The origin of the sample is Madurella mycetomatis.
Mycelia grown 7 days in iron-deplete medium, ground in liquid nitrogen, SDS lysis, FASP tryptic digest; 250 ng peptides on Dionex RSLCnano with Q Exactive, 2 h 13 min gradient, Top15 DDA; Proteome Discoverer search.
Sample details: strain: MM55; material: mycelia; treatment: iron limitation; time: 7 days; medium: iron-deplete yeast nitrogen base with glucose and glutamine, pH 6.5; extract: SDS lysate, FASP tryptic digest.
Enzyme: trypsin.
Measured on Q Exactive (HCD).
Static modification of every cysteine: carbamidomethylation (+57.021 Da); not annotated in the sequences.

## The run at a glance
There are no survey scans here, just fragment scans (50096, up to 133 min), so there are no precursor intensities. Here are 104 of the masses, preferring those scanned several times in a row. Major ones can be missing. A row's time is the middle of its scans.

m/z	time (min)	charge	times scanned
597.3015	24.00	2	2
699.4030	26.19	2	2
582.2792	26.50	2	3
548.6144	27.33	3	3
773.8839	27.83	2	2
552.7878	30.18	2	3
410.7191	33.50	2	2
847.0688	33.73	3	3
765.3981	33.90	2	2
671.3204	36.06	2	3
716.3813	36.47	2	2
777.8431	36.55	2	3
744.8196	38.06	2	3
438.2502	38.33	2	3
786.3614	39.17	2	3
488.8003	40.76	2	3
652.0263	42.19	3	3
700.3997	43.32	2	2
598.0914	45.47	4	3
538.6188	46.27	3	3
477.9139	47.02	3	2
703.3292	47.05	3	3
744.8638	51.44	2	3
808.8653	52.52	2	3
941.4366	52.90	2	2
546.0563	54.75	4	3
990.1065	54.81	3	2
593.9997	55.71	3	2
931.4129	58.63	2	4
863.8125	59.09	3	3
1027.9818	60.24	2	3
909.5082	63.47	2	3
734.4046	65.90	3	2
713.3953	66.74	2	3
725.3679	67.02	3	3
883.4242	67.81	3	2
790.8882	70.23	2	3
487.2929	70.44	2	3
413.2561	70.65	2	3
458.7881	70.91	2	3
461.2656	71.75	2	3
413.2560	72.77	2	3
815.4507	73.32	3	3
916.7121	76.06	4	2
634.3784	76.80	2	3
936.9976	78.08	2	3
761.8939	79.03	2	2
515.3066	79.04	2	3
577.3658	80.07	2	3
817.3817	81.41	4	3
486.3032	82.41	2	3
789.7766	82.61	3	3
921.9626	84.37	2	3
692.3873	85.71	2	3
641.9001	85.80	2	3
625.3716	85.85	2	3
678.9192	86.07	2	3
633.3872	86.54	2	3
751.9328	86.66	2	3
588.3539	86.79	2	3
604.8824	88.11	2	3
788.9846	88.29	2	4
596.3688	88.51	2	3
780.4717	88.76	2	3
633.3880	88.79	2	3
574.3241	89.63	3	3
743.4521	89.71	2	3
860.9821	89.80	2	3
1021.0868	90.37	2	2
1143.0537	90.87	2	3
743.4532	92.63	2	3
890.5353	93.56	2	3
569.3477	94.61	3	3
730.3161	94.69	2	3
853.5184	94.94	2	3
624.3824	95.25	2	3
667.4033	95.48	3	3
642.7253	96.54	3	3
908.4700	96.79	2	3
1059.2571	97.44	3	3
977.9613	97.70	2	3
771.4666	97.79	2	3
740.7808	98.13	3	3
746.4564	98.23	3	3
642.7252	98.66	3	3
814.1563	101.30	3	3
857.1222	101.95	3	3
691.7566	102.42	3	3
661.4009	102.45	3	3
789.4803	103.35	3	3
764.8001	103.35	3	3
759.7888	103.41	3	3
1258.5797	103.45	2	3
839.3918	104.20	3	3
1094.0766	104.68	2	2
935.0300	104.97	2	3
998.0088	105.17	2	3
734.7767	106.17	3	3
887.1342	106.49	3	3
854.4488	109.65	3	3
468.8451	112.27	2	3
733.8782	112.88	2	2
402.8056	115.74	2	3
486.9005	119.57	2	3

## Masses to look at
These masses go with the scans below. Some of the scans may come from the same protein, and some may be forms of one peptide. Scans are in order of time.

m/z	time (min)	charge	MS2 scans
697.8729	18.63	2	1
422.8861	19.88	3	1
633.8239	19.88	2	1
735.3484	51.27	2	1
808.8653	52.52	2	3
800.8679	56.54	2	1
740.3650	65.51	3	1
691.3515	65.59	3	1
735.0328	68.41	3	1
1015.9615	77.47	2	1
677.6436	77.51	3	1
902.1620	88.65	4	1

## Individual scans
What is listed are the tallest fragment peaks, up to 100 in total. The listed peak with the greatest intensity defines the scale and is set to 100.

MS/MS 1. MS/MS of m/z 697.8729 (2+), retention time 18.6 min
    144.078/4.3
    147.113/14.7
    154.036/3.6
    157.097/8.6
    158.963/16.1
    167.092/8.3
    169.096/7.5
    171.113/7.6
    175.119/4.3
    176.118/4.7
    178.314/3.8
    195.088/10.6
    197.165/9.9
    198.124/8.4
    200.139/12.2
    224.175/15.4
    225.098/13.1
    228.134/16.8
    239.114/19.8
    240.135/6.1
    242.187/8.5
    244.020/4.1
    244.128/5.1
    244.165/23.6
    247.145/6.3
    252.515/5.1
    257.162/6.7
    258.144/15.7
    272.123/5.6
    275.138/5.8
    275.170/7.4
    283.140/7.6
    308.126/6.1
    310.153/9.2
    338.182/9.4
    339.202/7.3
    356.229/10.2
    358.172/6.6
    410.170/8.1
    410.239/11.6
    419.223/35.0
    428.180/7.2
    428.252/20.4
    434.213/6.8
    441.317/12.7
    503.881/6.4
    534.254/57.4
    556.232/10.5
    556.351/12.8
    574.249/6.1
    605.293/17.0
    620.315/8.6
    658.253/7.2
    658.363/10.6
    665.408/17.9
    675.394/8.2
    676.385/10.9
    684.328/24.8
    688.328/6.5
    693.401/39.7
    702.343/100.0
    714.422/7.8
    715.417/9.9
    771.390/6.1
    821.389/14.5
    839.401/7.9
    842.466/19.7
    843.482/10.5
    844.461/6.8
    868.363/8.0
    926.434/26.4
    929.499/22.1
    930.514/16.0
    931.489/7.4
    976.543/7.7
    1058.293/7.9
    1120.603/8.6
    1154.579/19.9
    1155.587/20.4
Peaks accounted for:
147.113: y1 +K
275.170: y2 +Q
419.223: y4 +GS
534.254: y5 +N(+0.98)
605.293: y6 +A
702.343: y7 +P
839.401: y8 +H
926.434: y9 +S
242.187: b2 +KL
356.229: b3 +N
556.351: b5 +IS
693.401: b6 +H
257.162: y2-H2O
258.144: y2-NH3
684.328: y7-H2O
821.389: y8-H2O
224.175: b2-H2O
339.202: b3-NH3
675.394: b6-H2O
676.385: b6-NH3
843.482: b8-H2O
844.461: b8-NH3
665.408: a6
169.096: int. PA
200.139: int. LN-CO
225.098: int. SH
228.134: int. LN
338.182: int. ISH
428.180: int. PAN(+0.98)GS
428.252: int. LNIS
556.232: int. PAN(+0.98)GSQ
Plausible peptides:
  KLNISHPAN(+0.98)GSQK (98%)

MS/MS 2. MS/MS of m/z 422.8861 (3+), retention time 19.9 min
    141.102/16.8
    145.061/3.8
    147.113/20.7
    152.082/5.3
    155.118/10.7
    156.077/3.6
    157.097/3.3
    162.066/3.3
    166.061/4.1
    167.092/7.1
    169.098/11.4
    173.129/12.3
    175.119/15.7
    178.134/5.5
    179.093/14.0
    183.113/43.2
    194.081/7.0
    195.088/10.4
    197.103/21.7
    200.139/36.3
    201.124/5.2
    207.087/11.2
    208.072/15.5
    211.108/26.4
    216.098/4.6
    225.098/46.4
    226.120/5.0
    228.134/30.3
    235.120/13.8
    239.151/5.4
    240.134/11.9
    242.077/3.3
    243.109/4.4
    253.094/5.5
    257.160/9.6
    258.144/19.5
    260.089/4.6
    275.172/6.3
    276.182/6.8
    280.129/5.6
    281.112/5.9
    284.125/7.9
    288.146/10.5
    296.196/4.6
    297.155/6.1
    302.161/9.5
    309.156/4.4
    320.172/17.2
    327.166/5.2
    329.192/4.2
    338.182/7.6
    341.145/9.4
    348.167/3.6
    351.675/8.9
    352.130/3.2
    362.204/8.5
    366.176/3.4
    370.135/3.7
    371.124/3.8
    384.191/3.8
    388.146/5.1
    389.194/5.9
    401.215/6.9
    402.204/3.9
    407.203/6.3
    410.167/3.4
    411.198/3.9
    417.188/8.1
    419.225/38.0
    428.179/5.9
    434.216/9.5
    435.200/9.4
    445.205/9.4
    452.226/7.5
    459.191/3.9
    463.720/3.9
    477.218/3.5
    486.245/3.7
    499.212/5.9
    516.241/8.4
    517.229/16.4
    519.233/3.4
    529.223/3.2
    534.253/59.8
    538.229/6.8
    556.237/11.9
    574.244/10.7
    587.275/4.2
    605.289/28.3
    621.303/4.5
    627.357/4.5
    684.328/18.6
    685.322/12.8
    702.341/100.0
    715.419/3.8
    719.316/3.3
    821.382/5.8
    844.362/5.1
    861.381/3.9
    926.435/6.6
Compared with scan 1, this peptide measures about 128.09 Da lighter. Recurring here: scan 1's y1, y2, y4, y5, y6, y7 and y9. Shifted by that mass: that scan's b3 to 228.134 (b2 here).
Peaks accounted for:
147.113: y1 +K
275.172: y2 +Q
362.204: y3 +S
419.225: y4 +G
534.253: y5 +N(+0.98)
605.289: y6 +A
702.341: y7 +P
351.675: y7^2
926.435: y9 +SH
463.720: y9^2
228.134: b2 +LN
257.160: y2-H2O
258.144: y2-NH3
401.215: y4-H2O
516.241: y5-H2O
517.229: y5-NH3
587.275: y6-H2O
684.328: y7-H2O
685.322: y7-NH3
411.198: y8-H2O^2
211.108: b2-NH3
200.139: a2
141.102: int. PA-CO
145.061: int. GS
169.098: int. PA
173.129: int. IS-CO
183.113: int. IS-H2O
197.103: int. SH-CO
201.124: int. IS
207.087: int. SH-H2O
216.098: int. SQ
225.098: int. SH
235.120: int. HP
242.077: int. N(+0.98)GS-H2O
260.089: int. N(+0.98)GS
284.125: int. PAN(+0.98)
320.172: int. ISH-H2O
338.182: int. ISH
341.145: int. PAN(+0.98)G
388.146: int. N(+0.98)GSQ
428.179: int. PAN(+0.98)GS
452.226: int. NISH
556.237: int. PAN(+0.98)GSQ
Plausible peptides:
  LNISHPAN(+0.98)GSQK (99%)

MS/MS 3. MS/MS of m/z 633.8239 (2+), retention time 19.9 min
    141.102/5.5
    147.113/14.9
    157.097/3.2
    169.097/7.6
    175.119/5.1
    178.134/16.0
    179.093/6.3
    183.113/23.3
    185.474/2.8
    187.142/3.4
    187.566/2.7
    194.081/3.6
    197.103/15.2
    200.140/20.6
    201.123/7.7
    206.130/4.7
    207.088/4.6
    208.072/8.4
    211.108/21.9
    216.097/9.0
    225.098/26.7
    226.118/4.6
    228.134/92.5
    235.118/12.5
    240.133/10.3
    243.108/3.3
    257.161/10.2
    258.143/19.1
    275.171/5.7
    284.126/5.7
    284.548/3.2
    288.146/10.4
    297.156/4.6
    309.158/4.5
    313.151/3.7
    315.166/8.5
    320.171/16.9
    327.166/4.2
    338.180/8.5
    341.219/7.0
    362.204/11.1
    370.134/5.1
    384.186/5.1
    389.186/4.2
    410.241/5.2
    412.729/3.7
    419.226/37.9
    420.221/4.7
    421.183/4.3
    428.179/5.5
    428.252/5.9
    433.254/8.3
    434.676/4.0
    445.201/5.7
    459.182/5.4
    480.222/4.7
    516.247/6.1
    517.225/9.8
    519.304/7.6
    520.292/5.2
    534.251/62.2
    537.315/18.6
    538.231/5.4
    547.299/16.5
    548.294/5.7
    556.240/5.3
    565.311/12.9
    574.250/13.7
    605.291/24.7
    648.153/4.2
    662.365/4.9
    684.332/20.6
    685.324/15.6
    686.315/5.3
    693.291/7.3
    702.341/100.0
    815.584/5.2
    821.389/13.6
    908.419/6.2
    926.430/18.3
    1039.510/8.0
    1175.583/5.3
The same neutral mass as scan 2, at another charge and at about the same time. Shared peaks include scan 2's y1, y2, y3, y4, y5, y6, y7 and y9.
Peaks accounted for:
147.113: y1 +K
275.171: y2 +Q
362.204: y3 +S
419.226: y4 +G
534.251: y5 +N(+0.98)
605.291: y6 +A
702.341: y7 +P
926.430: y9 +SH
1039.510: y10 +I
228.134: b2 +LN
341.219: b3 +I
428.252: b4 +S
565.311: b5 +H
662.365: b6 +P
257.161: y2-H2O
258.143: y2-NH3
516.247: y5-H2O
517.225: y5-NH3
684.332: y7-H2O
685.324: y7-NH3
821.389: y8-H2O
908.419: y9-H2O
211.108: b2-NH3
410.241: b4-H2O
547.299: b5-H2O
200.140: a2
537.315: a5
141.102: int. PA-CO
169.097: int. PA
183.113: int. IS-H2O
197.103: int. SH-CO
201.123: int. IS
207.088: int. SH-H2O
216.097: int. SQ
225.098: int. SH
235.118: int. HP
284.126: int. PAN(+0.98)
297.156: int. NIS-H2O
315.166: int. NIS
320.171: int. ISH-H2O
338.180: int. ISH
421.183: int. HPAN(+0.98)
428.179: int. PAN(+0.98)GS
556.240: int. PAN(+0.98)GSQ
Plausible peptides:
  LNISHPAN(+0.98)GSQK (98%)

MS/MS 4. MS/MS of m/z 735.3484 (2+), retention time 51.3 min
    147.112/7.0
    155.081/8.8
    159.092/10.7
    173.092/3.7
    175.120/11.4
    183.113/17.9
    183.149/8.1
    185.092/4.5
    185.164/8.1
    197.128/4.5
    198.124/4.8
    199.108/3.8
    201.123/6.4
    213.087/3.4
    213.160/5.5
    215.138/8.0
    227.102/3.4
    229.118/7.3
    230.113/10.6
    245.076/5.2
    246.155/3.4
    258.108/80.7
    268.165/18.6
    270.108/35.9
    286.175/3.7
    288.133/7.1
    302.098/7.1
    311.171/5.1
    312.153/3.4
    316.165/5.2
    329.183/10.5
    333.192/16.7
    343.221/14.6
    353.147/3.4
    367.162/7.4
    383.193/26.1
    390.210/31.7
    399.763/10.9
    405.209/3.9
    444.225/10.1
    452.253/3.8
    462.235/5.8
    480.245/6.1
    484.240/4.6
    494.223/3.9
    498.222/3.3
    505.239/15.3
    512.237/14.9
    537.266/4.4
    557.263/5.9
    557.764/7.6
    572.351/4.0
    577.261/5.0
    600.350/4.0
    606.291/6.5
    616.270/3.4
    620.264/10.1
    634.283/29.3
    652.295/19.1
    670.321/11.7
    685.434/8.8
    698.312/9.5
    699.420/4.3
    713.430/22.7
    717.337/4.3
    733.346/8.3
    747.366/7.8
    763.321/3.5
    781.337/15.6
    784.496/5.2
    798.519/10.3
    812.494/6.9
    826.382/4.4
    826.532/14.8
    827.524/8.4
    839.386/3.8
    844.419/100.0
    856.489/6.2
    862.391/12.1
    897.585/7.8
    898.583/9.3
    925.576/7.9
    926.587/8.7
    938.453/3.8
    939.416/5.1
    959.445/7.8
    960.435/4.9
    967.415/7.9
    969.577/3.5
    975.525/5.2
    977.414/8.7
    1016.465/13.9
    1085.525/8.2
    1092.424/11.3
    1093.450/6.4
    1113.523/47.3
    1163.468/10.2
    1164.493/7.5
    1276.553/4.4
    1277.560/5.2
Peaks accounted for:
147.112: y1 +K
333.192: y2 +W
462.235: y3 +E
577.261: y4 +D
634.283: y5 +G
747.366: y6 +L
844.419: y7 +P
959.445: y8 +D
1016.465: y9 +G
1113.523: y10 +P
557.263: y10^2
258.108: b3 +GAE
316.165: y2-NH3
444.225: y3-H2O
616.270: y5-H2O
230.113: a3
268.165: int. PLG
270.108: int. PGD
302.098: int. GDE
367.162: int. PGDP
383.193: int. EVPG
480.245: int. PGDPL
512.237: int. PLGDE
537.266: int. PGDPLG
698.312: int. PLGDEW
159.092: immonium W
557.764: y10^2 M+1
Plausible peptides:
  GAEVPGDPLGDEWK (99%)

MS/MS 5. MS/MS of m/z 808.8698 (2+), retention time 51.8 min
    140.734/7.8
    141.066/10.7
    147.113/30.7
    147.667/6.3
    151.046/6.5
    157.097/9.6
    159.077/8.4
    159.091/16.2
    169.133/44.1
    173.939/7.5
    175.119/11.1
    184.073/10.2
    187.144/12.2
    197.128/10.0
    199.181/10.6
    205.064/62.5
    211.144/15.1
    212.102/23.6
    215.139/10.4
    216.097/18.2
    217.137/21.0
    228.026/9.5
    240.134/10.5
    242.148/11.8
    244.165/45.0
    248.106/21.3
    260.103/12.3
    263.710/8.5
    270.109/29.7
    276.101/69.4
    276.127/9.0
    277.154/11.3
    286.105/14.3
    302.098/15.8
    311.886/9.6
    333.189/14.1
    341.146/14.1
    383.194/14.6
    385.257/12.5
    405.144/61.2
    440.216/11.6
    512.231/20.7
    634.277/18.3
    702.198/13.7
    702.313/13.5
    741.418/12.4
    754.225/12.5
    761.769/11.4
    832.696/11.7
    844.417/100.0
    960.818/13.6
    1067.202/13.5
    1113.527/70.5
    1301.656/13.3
Relative to scan 4, this peptide measures about 147.04 Da heavier. Shared peaks include scan 4's y1, y2, y5, y7 and y10. Shifted by that mass: scan 4's b3 to 405.144 (b4 here).
Peaks accounted for:
147.113: y1 +K
333.189: y2 +W
634.277: y5 +GDE
844.417: y7 +PL
1113.527: y10 +PGD
205.064: b2 +M(+15.99)G
276.101: b3 +A
405.144: b4 +E
141.066: b2-CH4SO
212.102: b3-CH4SO
341.146: b4-CH4SO
440.216: b5-CH4SO
248.106: a3
169.133: int. VP-CO
197.128: int. VP
211.144: int. PL
270.109: int. PGD
302.098: int. GDE
383.194: int. EVPG
512.231: int. PLGDE
159.091: immonium W
Plausible peptides:
  M(+15.99)GAEVPGDPLGDEWK (99%)

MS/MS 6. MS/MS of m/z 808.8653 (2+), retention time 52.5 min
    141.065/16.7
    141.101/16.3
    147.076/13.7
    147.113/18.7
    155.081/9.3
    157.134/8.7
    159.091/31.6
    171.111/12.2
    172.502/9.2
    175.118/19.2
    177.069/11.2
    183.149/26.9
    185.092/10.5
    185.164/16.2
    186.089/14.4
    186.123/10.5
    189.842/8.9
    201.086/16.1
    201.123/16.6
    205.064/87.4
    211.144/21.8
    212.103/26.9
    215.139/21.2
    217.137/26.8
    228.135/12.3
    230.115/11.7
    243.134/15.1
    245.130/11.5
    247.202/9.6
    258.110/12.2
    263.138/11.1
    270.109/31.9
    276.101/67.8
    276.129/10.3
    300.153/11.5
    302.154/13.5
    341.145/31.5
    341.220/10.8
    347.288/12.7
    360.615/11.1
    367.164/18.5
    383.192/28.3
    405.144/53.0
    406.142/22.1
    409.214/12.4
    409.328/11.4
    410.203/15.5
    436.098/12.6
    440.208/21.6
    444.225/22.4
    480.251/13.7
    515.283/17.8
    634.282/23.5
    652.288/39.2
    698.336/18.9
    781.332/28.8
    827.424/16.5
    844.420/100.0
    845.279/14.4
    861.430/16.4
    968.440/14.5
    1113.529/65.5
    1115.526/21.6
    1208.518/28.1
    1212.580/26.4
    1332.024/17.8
The same precursor as scan 5. Shared peaks include that scan's b2, b3, b4, y1, y5, y7 and y10.
Peaks accounted for:
147.113: y1 +K
634.282: y5
844.420: y7 +PL
1113.529: y10 +PGD
1212.580: y11 +V
205.064: b2 +M(+15.99)G
276.101: b3 +A
405.144: b4 +E
444.225: y3-H2O
141.065: b2-CH4SO
212.103: b3-CH4SO
341.145: b4-CH4SO
177.069: a2
258.110: int. GAE
270.109: int. PGD
300.153: int. AEV
367.164: int. PGDP
383.192: int. EVPG
159.091: immonium W
Plausible peptides:
  M(+15.99)GAEVPGDPLGDEWK (99%)

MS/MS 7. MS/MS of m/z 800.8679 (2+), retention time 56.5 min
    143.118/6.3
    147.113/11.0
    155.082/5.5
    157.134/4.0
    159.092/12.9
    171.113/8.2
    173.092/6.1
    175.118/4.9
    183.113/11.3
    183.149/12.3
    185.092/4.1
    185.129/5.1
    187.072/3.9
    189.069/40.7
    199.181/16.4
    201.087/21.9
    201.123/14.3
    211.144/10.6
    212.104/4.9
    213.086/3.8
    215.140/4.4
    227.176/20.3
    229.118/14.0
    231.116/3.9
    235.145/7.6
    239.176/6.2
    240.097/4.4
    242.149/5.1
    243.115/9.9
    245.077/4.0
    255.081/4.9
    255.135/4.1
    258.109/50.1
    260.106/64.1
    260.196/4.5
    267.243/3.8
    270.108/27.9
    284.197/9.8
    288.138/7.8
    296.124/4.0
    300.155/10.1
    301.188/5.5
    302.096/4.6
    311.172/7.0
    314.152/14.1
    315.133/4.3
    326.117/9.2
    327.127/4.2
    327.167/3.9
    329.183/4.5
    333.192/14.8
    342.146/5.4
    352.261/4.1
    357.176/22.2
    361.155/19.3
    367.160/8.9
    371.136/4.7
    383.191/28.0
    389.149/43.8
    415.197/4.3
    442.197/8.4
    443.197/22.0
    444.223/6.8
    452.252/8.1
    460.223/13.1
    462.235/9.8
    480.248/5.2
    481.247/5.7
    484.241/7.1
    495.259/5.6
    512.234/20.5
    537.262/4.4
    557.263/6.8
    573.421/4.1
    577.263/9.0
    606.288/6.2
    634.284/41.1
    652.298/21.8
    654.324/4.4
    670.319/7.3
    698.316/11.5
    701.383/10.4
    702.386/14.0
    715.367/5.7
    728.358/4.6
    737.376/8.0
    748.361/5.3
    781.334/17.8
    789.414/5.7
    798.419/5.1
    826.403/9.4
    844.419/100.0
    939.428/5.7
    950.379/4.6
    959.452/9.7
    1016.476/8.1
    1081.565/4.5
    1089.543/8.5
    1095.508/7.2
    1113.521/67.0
Compared with scan 6, this peptide measures about 15.99 Da lighter. Recurring here: that scan's y1, y5, y7 and y10. Shifted by that mass: scan 6's b2 to 189.069, b3 to 260.106, b4 to 389.149.
Peaks accounted for:
147.113: y1 +K
333.192: y2 +W
462.235: y3 +E
577.263: y4 +D
634.284: y5 +G
844.419: y7 +PL
959.452: y8 +D
1016.476: y9 +G
1113.521: y10 +P
557.263: y10^2
189.069: b2 +MG
260.106: b3 +A
389.149: b4 +E
444.223: y3-H2O
826.403: y7-H2O
1095.508: y10-H2O
371.136: b4-H2O
361.155: a4
240.097: int. GAE-H2O
258.109: int. GAE
270.108: int. PGD
300.155: int. AEV
302.096: int. GDE
357.176: int. GAEV
367.160: int. PGDP
383.191: int. EVPG
480.248: int. PGDPL
512.234: int. PLGDE
698.316: int. PLGDEW
159.092: immonium W
Plausible peptides:
  MGAEVPGDPLGDEWK (99%)

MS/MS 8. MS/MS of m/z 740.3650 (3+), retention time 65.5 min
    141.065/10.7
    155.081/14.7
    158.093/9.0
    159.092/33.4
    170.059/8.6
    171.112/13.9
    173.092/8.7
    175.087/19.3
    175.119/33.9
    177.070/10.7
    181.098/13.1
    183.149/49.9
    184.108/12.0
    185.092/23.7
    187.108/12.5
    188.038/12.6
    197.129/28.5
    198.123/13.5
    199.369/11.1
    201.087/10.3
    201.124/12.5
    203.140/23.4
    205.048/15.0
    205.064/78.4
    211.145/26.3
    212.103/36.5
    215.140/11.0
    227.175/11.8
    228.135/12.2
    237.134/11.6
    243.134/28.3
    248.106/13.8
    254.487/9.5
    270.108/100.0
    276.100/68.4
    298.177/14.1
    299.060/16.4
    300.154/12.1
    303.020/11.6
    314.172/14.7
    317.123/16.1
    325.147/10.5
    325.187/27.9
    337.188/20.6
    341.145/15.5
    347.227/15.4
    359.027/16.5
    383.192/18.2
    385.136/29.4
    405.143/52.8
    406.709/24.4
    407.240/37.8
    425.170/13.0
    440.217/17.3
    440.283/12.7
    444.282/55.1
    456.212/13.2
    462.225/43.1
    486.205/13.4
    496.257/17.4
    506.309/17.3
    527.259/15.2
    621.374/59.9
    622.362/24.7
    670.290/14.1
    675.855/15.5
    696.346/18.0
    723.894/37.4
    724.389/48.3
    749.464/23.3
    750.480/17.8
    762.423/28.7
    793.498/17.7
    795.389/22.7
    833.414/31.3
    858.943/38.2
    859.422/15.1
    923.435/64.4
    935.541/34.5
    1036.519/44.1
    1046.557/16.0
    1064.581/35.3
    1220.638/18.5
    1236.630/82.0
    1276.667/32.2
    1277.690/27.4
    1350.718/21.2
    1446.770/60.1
Relative to scan 5, the neutral mass is about 602.35 Da heavier. Shared peaks include that scan's b2, b3 and b4. Shifted by that mass: scan 5's y1 to 749.464 (y6 here), y2 to 935.541 (y7 here), y5 to 1236.630 (y10 here), y7 to 1446.770 (y12 here).
Peaks accounted for:
175.119: y1 +R
621.374: y5
749.464: y6 +K
935.541: y7 +W
1064.581: y8 +E
1236.630: y10 +GD
1446.770: y12 +PL
723.894: y12^2
1036.519: y19^2
205.064: b2 +M(+15.99)G
276.100: b3 +A
405.143: b4 +E
158.093: y1-NH3
141.065: b2-CH4SO
212.103: b3-CH4SO
341.145: b4-CH4SO
486.205: b5-H2O
177.070: a2
248.106: a3
270.108: int. PGD
300.154: int. AEV
383.192: int. EVPG
159.092: immonium W
724.389: y12^2 M+1
Plausible peptides:
  M(+15.99)GAEVPGDPLGDEWKGYILR (99%)

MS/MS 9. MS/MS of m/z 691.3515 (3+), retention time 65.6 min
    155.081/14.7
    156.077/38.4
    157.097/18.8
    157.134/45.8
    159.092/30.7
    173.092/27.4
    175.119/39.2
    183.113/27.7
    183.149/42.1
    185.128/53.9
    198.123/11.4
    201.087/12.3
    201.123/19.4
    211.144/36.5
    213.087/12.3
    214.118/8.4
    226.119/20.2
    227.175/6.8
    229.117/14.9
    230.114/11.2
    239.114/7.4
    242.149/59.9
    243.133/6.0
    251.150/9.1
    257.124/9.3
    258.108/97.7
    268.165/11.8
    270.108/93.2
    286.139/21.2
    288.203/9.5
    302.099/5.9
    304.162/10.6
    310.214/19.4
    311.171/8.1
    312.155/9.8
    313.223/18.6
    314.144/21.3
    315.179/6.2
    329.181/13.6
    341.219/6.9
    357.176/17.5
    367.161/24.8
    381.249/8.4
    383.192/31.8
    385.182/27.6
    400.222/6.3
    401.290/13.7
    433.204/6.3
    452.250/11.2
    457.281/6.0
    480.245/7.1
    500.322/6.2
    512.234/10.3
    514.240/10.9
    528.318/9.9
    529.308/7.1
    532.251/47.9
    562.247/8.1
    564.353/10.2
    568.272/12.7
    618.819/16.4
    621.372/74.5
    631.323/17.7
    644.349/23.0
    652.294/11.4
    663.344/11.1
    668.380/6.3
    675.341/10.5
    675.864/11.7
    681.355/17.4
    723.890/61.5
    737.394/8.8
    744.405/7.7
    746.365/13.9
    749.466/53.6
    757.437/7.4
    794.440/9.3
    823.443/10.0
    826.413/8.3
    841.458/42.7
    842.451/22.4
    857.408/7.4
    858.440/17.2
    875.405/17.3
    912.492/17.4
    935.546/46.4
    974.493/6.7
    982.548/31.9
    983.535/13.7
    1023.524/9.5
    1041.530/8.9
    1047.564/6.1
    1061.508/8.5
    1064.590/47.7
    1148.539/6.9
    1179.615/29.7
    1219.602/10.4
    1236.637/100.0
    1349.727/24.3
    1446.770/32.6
Against scan 4, the neutral mass is about 602.35 Da heavier. Shared peaks include that scan's b3. Shifted by that mass: that scan's y1 to 749.466 (y6 here), y2 to 935.546 (y7 here), y3 to 1064.590 (y8 here), y4 to 1179.615 (y9 here), y5 to 1236.637 (y10 here).
Peaks accounted for:
175.119: y1 +R
288.203: y2 +L
401.290: y3 +I
564.353: y4 +Y
621.372: y5 +G
749.466: y6 +K
935.546: y7 +W
1064.590: y8 +E
1179.615: y9 +D
1236.637: y10 +G
618.819: y10^2
1349.727: y11 +L
1446.770: y12 +P
723.890: y12^2
858.440: y15^2 +PGD
258.108: b3 +GAE
357.176: b4 +V
1047.564: y8-NH3
1219.602: y10-NH3
230.114: a3
329.181: a4
268.165: int. PLG
270.108: int. PGD
286.139: int. LGD
302.099: int. GDE
367.161: int. PGDP
383.192: int. EVPG
480.245: int. PGDPL
512.234: int. PLGDE
159.092: immonium W
Plausible peptides:
  GAEVPGDPLGDEWKGYILR (99%)

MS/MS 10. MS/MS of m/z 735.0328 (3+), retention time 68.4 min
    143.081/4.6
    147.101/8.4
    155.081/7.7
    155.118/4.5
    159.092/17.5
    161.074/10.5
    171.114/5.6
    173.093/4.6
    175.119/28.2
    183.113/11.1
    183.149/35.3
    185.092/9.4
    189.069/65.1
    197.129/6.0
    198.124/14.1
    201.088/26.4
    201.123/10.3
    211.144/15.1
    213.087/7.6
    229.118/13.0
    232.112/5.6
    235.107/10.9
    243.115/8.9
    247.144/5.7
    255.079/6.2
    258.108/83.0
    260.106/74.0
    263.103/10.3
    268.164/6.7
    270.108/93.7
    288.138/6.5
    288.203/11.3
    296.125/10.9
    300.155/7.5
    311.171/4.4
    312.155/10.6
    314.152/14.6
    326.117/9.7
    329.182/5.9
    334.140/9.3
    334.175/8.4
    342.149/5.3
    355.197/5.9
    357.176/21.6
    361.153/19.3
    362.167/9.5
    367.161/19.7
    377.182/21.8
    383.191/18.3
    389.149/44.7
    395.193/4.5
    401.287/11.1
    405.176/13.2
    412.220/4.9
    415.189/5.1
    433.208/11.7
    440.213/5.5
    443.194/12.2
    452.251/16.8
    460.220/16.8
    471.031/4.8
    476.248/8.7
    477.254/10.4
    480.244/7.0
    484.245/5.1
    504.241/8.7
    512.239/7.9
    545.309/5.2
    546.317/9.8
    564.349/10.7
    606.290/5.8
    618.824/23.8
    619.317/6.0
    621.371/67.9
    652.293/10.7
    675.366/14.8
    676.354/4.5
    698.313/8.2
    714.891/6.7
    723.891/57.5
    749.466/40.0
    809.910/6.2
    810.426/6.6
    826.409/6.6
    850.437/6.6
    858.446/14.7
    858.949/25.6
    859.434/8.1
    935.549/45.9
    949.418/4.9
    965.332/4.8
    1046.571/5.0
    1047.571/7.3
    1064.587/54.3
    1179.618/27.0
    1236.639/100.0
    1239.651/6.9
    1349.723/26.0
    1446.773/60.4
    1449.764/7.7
Against scan 8, this peptide measures about 16.00 Da lighter. Recurring here: that scan's y1, y5, y6, y7, y8, y10, y12 and y12^2. Moved by the same mass: that scan's b2 to 189.069, b3 to 260.106, b4 to 389.149.
Peaks accounted for:
175.119: y1 +R
288.203: y2 +L
401.287: y3 +I
564.349: y4 +Y
621.371: y5 +G
749.466: y6 +K
935.549: y7 +W
1064.587: y8 +E
1179.618: y9 +D
1236.639: y10 +G
618.824: y10^2
1349.723: y11 +L
675.366: y11^2
1446.773: y12 +P
723.891: y12^2
809.910: y14^2 +GD
858.446: y15^2 +P
189.069: b2 +MG
260.106: b3 +A
389.149: b4 +E
1046.571: y8-H2O
1047.571: y8-NH3
714.891: y12-H2O^2
161.074: a2
232.112: a3
361.153: a4
155.081: int. PG
171.114: int. LG
173.093: int. AE-CO
183.149: int. PL-CO
185.092: int. DP-CO
197.129: int. VP
201.088: int. AE
201.123: int. EV-CO
211.144: int. PL
213.087: int. DP
229.118: int. EV
258.108: int. GAE
268.164: int. PLG
270.108: int. PGD
300.155: int. AEV
334.175: int. GYI
357.176: int. GAEV
367.161: int. PGDP
383.191: int. EVPG
480.244: int. PGDPL
512.239: int. PLGDE
698.313: int. PLGDEW
159.092: immonium W
858.949: y15^2 M+1
Plausible peptides:
  MGAEVPGDPLGDEWKGYILR (99%)

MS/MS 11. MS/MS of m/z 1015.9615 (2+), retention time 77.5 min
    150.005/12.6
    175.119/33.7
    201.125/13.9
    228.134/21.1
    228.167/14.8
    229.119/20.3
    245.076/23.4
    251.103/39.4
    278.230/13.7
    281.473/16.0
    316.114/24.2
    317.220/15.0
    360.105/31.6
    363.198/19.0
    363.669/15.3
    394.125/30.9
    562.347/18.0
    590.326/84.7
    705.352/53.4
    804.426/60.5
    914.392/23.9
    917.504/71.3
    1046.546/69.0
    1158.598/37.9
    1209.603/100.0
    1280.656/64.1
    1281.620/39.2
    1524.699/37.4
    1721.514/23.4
Peaks accounted for:
175.119: y1 +R
363.198: y3 +TS
590.326: y5 +QV
705.352: y6 +D
804.426: y7 +V
917.504: y8 +I
1046.546: y9 +E
1209.603: y10 +Y
1280.656: y11 +A
1524.699: y13 +DE
229.119: b2 +ID
201.125: a2
228.134: int. QV
245.076: int. DE
316.114: int. DEA
360.105: int. DDE
394.125: int. DYD
Plausible peptides:
  IDYDDEAYEIVDQVTSR (99%)

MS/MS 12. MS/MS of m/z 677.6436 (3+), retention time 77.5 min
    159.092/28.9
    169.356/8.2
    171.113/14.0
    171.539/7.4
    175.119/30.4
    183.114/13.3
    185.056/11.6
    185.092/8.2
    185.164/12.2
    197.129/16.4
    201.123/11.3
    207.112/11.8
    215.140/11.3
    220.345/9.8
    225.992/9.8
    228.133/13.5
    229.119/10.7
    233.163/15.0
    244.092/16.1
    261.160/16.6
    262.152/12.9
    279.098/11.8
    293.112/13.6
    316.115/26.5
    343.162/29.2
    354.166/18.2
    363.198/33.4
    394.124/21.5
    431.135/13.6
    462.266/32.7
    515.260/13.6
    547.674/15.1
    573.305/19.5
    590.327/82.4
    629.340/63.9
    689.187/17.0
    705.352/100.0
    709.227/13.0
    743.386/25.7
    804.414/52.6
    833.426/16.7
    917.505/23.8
Same neutral mass as scan 11, at another charge and at about the same time. Shared peaks include scan 11's b2, y1, y3, y5, y6, y7 and y8.
Peaks accounted for:
175.119: y1 +R
262.152: y2 +S
363.198: y3 +T
462.266: y4 +V
590.327: y5 +Q
705.352: y6 +D
804.414: y7 +V
917.505: y8 +I
229.119: b2 +ID
573.305: y5-NH3
515.260: y9-NH3^2
201.123: a2
228.133: int. QV
244.092: int. DQ
279.098: int. DY
293.112: int. YE
316.115: int. DEA
343.162: int. VDQ
394.124: int. DYD
Plausible peptides:
  IDYDDEAYEIVDQVTSR (99%)

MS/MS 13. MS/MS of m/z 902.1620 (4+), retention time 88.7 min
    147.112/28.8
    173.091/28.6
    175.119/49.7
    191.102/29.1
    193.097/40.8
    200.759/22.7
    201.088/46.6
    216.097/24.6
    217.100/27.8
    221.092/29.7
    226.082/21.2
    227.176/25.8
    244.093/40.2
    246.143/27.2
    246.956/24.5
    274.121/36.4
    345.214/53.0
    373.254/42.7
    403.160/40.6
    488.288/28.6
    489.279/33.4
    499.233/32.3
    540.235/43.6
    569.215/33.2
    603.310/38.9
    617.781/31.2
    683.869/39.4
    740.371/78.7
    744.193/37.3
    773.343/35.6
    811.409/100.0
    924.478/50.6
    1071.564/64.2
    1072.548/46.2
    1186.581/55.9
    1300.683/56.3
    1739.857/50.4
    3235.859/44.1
Peaks accounted for:
175.119: y1 +R
373.254: y3 +VV
488.288: y4 +D
603.310: y5 +D
740.371: y6 +H
811.409: y7 +A
924.478: y8 +L
1071.564: y9 +F
1186.581: y10 +D
201.088: b2 +EA
540.235: b5-NH3
173.091: a2
193.097: int. GY-CO
216.097: int. NE-CO
221.092: int. GY
226.082: int. NE-H2O
227.176: int. II
244.093: int. NE
Plausible peptides:
  EAINEMGYEFEETDAHYYIIDFLAHDDVVR at M+1 (85%)

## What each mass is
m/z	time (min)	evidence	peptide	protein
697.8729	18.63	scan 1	KLNISHPAN(+0.98)GSQK	40S ribosomal protein S6 (A0A175WH16)
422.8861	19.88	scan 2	LNISHPAN(+0.98)GSQK	40S ribosomal protein S6 (A0A175WH16)
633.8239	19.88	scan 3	LNISHPAN(+0.98)GSQK	40S ribosomal protein S6 (A0A175WH16)
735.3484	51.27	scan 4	GAEVPGDPLGDEWK	40S ribosomal protein S6 (A0A175WH16)
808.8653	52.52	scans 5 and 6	M(+15.99)GAEVPGDPLGDEWK	40S ribosomal protein S6 (A0A175WH16)
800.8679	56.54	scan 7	MGAEVPGDPLGDEWK	40S ribosomal protein S6 (A0A175WH16)
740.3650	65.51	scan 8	M(+15.99)GAEVPGDPLGDEWKGYILR	40S ribosomal protein S6 (A0A175WH16)
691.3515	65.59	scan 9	GAEVPGDPLGDEWKGYILR	40S ribosomal protein S6 (A0A175WH16)
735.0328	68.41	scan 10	MGAEVPGDPLGDEWKGYILR	40S ribosomal protein S6 (A0A175WH16)
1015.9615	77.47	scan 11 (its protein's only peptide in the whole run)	IDYDDEAYEIVDQVTSR	DUF8035 domain-containing protein (A0A175W0A6) (rests on one peptide)
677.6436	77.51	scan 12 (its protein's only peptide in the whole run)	IDYDDEAYEIVDQVTSR	DUF8035 domain-containing protein (A0A175W0A6) (rests on one peptide)
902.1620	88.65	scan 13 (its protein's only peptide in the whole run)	EAINEMGYEFEETDAHYYIIDFLAHDDVVR at M+1	DUF8035 domain-containing protein (A0A175W0A6) (rests on one peptide)

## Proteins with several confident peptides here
- Scans 1, 2, 3, 4, 5, 6, 7, 8, 9 and 10: 6 peptides of 40S ribosomal protein S6 (MMYC01_200757, A0A175WH16). These scans cover residues 2-14 and 31-50 of its 238 residues.
- Scans 11, 12 and 13: 2 peptides of DUF8035 domain-containing protein (MMYC01_206524, A0A175W0A6). These scans cover residues 276-292 and 428-457 of its 527 residues.